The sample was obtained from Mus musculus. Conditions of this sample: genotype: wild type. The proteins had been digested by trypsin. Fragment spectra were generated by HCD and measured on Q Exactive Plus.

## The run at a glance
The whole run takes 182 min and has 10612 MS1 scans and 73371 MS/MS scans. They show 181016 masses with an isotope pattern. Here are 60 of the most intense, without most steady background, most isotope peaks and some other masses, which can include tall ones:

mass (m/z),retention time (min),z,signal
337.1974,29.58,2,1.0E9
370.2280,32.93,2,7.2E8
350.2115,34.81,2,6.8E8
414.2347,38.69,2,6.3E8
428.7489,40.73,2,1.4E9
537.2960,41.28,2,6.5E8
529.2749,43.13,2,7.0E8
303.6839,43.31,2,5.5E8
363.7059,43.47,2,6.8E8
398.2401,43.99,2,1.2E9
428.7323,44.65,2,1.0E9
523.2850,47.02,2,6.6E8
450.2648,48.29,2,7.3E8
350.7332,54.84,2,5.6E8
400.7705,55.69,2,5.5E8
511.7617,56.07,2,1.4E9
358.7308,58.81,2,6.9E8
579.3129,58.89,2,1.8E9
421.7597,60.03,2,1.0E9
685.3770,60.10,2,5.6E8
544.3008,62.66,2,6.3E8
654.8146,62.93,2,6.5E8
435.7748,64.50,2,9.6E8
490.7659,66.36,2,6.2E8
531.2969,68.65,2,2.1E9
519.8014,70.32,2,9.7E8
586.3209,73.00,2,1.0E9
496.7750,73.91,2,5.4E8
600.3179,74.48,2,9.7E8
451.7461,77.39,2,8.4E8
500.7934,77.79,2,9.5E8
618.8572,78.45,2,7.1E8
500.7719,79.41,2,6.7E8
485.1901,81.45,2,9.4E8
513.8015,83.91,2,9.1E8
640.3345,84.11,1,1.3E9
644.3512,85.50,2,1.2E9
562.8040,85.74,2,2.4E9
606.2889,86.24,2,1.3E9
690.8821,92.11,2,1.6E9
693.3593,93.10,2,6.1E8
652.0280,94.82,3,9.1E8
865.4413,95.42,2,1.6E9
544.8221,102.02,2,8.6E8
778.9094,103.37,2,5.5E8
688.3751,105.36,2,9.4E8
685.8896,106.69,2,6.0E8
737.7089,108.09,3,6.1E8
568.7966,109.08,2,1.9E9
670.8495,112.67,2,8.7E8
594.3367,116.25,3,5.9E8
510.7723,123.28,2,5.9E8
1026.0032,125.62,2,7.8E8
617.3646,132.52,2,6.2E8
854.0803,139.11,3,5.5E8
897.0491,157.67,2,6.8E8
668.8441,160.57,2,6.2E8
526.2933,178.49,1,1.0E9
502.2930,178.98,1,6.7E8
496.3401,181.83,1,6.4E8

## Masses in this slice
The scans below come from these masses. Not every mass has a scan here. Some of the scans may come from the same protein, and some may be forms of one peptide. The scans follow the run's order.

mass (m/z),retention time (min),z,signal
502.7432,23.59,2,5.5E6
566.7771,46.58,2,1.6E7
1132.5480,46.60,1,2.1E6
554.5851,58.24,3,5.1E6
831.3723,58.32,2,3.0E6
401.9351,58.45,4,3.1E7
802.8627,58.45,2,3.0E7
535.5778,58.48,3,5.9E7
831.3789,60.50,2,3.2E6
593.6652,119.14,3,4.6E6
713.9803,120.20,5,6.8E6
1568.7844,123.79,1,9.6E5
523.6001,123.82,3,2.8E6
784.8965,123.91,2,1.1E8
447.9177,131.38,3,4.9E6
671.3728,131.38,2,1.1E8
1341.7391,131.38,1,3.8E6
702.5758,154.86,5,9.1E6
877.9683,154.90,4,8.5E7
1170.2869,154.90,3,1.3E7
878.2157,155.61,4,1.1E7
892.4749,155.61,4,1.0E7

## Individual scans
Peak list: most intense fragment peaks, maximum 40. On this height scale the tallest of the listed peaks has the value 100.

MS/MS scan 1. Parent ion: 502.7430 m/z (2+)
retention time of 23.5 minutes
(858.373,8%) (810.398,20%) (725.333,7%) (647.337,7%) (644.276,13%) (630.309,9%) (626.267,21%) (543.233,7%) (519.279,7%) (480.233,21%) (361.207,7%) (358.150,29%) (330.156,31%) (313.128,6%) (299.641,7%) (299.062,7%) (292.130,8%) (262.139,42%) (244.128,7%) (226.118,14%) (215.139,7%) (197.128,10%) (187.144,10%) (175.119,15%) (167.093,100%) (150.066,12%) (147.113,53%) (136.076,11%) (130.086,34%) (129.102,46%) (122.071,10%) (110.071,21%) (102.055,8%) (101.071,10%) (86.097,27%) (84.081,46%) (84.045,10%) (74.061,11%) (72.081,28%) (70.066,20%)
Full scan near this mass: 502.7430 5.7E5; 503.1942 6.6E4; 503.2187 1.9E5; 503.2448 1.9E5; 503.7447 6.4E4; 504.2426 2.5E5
Shortlist:
#1 H(cam)YQGTVDK	60%
#2 (cam)-HYQGTVDK	30%
Localization is not certain.
Annotation for the first candidate: imm(V) 72.081, imm(T) 74.061, imm(Q-NH3) 84.045, imm(K-NH3) 84.081, imm(Q) 101.071, imm(H) 110.071, y1-H2O 129.102, y1-NH3 130.086, imm(Y) 136.076, y1 147.113, a1 167.093, y2-H2O 244.128, y2 262.139, YQ internal 292.130, a2 330.156, b2 358.150, y3 361.207, y5 519.279, b4 543.233, b5-H2O 626.267, y6-NH3 630.309, b5 644.276, y6 647.337, b6-H2O 725.333, y7 810.398, b7 858.373

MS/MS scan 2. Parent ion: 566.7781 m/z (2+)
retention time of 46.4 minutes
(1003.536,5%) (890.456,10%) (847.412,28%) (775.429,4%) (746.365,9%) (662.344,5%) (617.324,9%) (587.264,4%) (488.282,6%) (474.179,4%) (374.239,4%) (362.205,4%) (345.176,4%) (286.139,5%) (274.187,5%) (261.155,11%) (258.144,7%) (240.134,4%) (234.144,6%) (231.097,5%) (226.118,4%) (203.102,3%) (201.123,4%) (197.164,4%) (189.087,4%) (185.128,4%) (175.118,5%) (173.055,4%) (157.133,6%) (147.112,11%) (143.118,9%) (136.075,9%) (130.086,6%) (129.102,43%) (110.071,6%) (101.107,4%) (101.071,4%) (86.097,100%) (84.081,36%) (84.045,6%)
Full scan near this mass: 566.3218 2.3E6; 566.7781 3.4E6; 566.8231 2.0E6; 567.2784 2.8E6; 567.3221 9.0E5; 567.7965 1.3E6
Shortlist:
#1 N(deam)GITEENLNK	98%
Annotation: imm(E-H2O) 84.045, imm(K-NH3) 84.081, imm(L/I) 86.097, imm(K) 101.107, y1-H2O 129.102, y1-NH3 130.086, y1 147.112, b2 173.055, TE-CO internal 203.102, TE internal 231.097, a3 258.144, y2 261.155, b3 286.139, y3 374.239, TEEN internal 474.179, y4 488.282, y5 617.324, y6 746.365, y7 847.412

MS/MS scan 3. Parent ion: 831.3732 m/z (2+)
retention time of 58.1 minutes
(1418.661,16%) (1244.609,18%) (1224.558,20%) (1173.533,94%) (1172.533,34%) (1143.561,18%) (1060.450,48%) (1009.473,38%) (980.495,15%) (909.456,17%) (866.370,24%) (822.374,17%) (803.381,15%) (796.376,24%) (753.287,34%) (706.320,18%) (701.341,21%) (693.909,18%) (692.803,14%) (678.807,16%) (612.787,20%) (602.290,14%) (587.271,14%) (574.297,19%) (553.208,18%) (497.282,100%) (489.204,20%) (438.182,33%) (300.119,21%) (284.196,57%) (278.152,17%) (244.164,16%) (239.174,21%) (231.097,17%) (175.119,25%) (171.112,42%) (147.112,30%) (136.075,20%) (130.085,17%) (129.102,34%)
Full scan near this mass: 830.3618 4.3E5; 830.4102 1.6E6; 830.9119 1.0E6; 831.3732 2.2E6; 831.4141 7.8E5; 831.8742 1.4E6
Shortlist:
#1 YSTHLH(cam)LAEDC(cam)MK	90%
Annotation: y1-H2O 129.102, y1-NH3 130.085, imm(Y) 136.075, y1 147.112, y2 278.152, y3 438.182, b4 489.204, y4 553.208, a5 574.297, y9^2+ 587.271, b5 602.290, b10^2+ 612.787, b11^2+ 692.803, y11^2+ 706.320, y6 753.287, b6 796.376, y7 866.370, b7 909.456, b8 980.495, y8 1060.450, y9 1173.533, b10 1224.558

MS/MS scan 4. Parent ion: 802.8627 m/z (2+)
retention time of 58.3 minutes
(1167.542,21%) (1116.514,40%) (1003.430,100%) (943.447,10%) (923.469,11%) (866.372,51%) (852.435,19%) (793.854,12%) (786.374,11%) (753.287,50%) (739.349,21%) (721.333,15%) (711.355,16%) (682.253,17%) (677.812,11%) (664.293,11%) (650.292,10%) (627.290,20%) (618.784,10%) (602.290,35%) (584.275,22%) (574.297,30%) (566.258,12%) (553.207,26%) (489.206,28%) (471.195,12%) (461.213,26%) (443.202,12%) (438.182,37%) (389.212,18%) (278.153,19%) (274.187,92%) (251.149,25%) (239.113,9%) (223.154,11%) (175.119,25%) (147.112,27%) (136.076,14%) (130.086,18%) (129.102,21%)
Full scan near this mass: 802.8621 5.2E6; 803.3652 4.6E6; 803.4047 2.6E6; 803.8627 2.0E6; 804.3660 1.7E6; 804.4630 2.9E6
Against scan 3, this peptide measures about 57.02 Da lighter. Shared peaks include that scan's b4, b5, y1, y2, y3, y4, y6 and y7. Moved by the same mass, divided by the ion's charge: scan 3's b6 to 739.349, b7 to 852.435, b8 to 923.469, b10 to 1167.542, b10^2+ to 584.275.
Shortlist:
#1 YSTHLHLAEDC(cam)MK	99%
Annotation: y1-H2O 129.102, y1-NH3 130.086, imm(Y) 136.076, y1 147.112, HL-CO internal 223.154, TH internal 239.113, HL internal 251.149, y2 278.153, y3 438.182, a4 461.213, b4-H2O 471.195, b4 489.206, y4 553.207, a5 574.297, b10^2+ 584.275, b5 602.290, y10-NH3^2+ 618.784, y10^2+ 627.290, b11^2+ 664.293, y11^2+ 677.812, y5 682.253, a6 711.355, y12^2+ 721.333, b6 739.349, y6 753.287, precursor-H2O^2+ 793.854, b7 852.435, y7 866.372, b8 923.469, y8 1003.430, y9 1116.514, b10 1167.542

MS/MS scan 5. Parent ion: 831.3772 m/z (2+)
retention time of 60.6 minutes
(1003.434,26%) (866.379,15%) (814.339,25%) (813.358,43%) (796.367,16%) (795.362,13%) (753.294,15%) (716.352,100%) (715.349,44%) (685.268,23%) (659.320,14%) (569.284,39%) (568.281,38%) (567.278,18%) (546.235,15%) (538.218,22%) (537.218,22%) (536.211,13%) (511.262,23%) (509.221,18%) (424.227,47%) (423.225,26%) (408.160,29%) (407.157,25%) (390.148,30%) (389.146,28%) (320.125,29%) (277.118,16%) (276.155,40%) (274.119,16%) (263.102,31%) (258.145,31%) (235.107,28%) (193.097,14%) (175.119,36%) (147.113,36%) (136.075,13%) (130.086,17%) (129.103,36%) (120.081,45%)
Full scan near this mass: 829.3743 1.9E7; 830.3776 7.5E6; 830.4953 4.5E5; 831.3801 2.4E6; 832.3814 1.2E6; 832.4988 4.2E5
Shortlist:
#1 YSTH(cam)LHLAEDC(cam)MK	20%
#2 (cam)-YSTHLHLAEDC(cam)MK	20%
Localization is not certain.
Annotation for the first candidate: y1-H2O 129.103, y1-NH3 130.086, imm(Y) 136.075, y1 147.113, b4 546.235, b5 659.320, y6 753.294, b6 796.367, y7 866.379, y8 1003.434

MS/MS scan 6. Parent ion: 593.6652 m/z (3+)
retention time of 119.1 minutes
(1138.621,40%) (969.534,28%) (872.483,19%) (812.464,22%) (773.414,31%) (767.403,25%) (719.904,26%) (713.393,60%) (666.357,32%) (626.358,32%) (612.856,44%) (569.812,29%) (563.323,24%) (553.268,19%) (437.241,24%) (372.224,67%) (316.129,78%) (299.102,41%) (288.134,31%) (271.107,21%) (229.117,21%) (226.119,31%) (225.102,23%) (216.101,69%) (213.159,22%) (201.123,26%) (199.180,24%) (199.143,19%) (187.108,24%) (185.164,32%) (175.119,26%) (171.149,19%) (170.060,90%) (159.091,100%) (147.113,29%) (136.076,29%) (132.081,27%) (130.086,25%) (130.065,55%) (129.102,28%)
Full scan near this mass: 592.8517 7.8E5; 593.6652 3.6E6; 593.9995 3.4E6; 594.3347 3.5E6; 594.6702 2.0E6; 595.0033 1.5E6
Shortlist:
#1 WEVLIGSTH(cam)ILTPQK	35%
Annotation: y1-H2O 129.102, y1-NH3 130.086, y1 147.113, imm(W) 159.091, a2 288.134, b2 316.129, y3 372.224, y10^2+ 569.812, y11^2+ 626.358, b7-H2O 767.403, y10 1138.621

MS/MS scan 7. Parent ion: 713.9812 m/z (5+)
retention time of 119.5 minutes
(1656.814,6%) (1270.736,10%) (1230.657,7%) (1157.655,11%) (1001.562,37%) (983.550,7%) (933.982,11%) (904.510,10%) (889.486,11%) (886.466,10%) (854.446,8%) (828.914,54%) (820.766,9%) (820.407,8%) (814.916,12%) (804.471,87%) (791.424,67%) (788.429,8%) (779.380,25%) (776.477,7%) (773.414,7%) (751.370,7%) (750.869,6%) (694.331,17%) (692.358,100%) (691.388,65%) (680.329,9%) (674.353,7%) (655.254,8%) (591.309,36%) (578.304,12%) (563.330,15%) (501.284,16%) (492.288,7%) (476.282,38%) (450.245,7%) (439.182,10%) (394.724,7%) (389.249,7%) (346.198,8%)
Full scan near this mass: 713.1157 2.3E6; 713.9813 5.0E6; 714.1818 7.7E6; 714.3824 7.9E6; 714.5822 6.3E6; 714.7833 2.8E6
Shortlist: no confident match

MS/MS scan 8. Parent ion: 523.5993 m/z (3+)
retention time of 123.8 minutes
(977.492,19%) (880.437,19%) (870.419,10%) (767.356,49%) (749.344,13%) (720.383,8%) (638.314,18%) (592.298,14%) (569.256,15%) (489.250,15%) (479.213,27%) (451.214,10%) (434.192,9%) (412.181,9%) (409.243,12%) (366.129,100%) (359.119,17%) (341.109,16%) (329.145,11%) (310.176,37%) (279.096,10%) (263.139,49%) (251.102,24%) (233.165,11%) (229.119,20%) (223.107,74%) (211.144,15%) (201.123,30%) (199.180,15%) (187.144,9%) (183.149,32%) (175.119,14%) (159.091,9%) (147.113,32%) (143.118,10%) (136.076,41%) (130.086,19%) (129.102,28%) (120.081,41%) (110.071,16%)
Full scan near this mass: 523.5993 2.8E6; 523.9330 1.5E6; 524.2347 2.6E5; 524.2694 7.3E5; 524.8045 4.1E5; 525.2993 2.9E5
Shortlist:
#1 SYDLLPIENDVYK	99%
Annotation: y1-H2O 129.102, y1-NH3 130.086, imm(Y) 136.076, y1 147.113, LP-CO internal 183.149, DL-CO internal 201.123, LP internal 211.144, a2 223.107, DL internal 229.119, b2 251.102, VY internal 263.139, YD internal 279.096, y2 310.176, NDV internal 329.145, END-H2O internal 341.109, END internal 359.119, b3 366.129, y3 409.243, b4 479.213, y8^2+ 489.250, PIEND internal 569.256, b5 592.298, y5 638.314, y6-H2O 749.344, y6 767.356, y7 880.437, y8 977.492

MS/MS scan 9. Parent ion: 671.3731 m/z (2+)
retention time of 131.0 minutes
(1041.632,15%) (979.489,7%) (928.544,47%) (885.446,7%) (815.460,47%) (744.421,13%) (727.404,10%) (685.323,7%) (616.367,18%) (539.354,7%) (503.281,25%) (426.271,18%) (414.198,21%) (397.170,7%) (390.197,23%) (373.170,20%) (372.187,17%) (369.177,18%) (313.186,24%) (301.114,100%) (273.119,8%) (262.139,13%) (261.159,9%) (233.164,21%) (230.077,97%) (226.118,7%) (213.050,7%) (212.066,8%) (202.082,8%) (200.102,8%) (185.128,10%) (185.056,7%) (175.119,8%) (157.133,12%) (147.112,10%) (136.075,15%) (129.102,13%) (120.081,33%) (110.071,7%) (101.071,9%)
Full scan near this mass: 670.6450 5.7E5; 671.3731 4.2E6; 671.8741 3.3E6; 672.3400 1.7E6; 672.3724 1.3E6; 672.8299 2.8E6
Shortlist:
#1 DNALLAQLIQDK	99%
Annotation: imm(Q) 101.071, y1-H2O 129.102, y1 147.112, AL-CO internal 157.133, AL internal 185.128, AQ internal 200.102, a2 202.082, b2-H2O 212.066, b2-NH3 213.050, b2 230.077, y2 262.139, a3 273.119, b3 301.114, LAQ internal 313.186, y3-H2O 372.187, y3-NH3 373.170, y3 390.197, b4-NH3 397.170, b4 414.198, LLAQ internal 426.271, y4 503.281, y5 616.367, y6-NH3 727.404, y6 744.421, y7 815.460, y8 928.544, y9 1041.632

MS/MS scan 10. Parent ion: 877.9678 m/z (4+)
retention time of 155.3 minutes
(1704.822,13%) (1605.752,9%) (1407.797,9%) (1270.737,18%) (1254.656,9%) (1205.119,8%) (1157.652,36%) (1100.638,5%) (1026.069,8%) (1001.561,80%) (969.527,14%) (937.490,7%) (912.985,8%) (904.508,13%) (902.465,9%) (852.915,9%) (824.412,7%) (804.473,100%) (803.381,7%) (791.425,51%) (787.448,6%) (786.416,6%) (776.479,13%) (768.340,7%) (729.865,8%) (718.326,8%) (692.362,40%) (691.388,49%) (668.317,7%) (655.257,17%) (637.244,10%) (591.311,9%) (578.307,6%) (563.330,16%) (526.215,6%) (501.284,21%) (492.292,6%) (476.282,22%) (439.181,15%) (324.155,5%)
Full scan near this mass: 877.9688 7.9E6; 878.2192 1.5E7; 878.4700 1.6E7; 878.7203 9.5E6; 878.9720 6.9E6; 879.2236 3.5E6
Shortlist:
#1 LIQHAQIPPEDSEIITNMAHLGVPIVTDSTLR	99%
Annotation: PPE internal 324.155, PPED internal 439.181, y4 476.282, b4 492.292, y9^2+ 501.284, PPEDS internal 526.215, b5 563.330, y5 591.311, PPEDSE internal 655.257, b6 691.388, y6 692.362, b13^2+ 729.865, a7 776.479, b7-NH3 787.448, y7 791.425, b7 804.473, y25^3+ 902.465, y8 904.508, y17^2+ 912.985, y18^2+ 969.527, y9 1001.561, y19^2+ 1026.069, y10 1100.638, y11 1157.652, b22^2+ 1205.119, b23^2+ 1254.656, y12 1270.737, y13 1407.797

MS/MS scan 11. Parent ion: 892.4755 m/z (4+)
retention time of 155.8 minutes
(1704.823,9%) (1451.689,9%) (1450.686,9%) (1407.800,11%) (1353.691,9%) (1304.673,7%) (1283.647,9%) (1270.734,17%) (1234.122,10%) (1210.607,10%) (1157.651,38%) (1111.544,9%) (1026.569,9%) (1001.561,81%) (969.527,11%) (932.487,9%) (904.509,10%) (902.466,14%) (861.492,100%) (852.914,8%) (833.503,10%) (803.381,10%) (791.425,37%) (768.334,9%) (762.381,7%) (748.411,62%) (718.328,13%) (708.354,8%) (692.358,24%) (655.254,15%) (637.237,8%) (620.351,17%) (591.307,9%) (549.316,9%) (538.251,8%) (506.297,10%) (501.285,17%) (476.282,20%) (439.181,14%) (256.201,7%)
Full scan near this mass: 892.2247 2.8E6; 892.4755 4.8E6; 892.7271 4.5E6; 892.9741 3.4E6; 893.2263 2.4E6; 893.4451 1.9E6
Shortlist: unknown

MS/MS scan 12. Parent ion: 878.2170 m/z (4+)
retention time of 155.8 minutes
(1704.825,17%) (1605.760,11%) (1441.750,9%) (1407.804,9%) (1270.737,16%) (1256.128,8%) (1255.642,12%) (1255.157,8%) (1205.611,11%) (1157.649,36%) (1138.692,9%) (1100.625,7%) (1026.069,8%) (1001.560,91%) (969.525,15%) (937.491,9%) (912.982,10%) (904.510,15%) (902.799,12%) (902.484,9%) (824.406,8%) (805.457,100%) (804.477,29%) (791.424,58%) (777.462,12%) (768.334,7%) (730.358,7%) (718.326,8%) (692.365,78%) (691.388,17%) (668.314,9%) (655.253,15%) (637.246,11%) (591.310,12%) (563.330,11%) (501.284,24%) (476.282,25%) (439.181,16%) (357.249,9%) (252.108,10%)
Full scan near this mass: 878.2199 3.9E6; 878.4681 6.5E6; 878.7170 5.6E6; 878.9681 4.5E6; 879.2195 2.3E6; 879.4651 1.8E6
Shortlist:
#1 LIQHAQIPPEDSEIITNMAHLGVPIVTDSTLR isolated at M+1	60%
#2 LIQHAQ(deam)IPPEDSEIITNMAHLGVPIVTDSTLR	5%
The extra dalton could be deamidation or an isotope peak.
Annotation for the first candidate: PPED internal 439.181, y4 476.282, y9^2+ 501.284, b5 563.330, y5 591.310, PPEDSE internal 655.253, b6 691.388, y7 791.424, b7 804.477, y8 904.510, y17^2+ 912.982, y18^2+ 969.525, y9 1001.560, y19^2+ 1026.069, y10 1100.625, y11 1157.649, y12 1270.737, y13 1407.804

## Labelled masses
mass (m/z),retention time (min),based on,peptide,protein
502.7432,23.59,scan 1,H(cam)YQGTVDK (site uncertain),Stxbp1
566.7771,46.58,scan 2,N(deam)GITEENLNK,Stxbp1
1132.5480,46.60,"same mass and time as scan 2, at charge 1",N(deam)GITEENLNK,Stxbp1
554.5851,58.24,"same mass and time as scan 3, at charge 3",YSTHLH(cam)LAEDC(cam)MK,Stxbp1
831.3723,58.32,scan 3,YSTHLH(cam)LAEDC(cam)MK,Stxbp1
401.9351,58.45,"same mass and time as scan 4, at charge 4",YSTHLHLAEDC(cam)MK,Stxbp1
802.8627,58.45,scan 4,YSTHLHLAEDC(cam)MK,Stxbp1
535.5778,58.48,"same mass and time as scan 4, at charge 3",YSTHLHLAEDC(cam)MK,Stxbp1
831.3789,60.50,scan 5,YSTH(cam)LHLAEDC(cam)MK (only a guess),"Stxbp1, if the peptide is right"
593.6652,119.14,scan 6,WEVLIGSTH(cam)ILTPQK (only a guess),"Stxbp1, if the peptide is right"
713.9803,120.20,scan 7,unknown,-
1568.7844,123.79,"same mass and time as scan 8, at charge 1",SYDLLPIENDVYK,Stxbp1
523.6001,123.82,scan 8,SYDLLPIENDVYK,Stxbp1
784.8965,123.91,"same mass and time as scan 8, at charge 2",SYDLLPIENDVYK,Stxbp1
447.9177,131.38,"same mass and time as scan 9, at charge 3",DNALLAQLIQDK,Stxbp1
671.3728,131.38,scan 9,DNALLAQLIQDK,Stxbp1
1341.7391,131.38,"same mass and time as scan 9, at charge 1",DNALLAQLIQDK,Stxbp1
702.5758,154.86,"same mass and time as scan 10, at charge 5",LIQHAQIPPEDSEIITNMAHLGVPIVTDSTLR,Stxbp1
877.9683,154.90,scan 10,LIQHAQIPPEDSEIITNMAHLGVPIVTDSTLR,Stxbp1
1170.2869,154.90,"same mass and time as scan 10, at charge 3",LIQHAQIPPEDSEIITNMAHLGVPIVTDSTLR,Stxbp1
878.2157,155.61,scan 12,LIQHAQIPPEDSEIITNMAHLGVPIVTDSTLR isolated at M+1 (uncertain),"Stxbp1, if the peptide is right"
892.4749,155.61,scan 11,unknown,-

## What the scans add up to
- Scans 1, 2, 3, 4, 8, 9 and 10: 6 peptides of Syntaxin-binding protein 1 (Stxbp1, O08599). These scans cover residues 197-208, 253-265, 344-364 and 416-457 of its 594 residues. Scans 5, 6 and 12 may belong here too.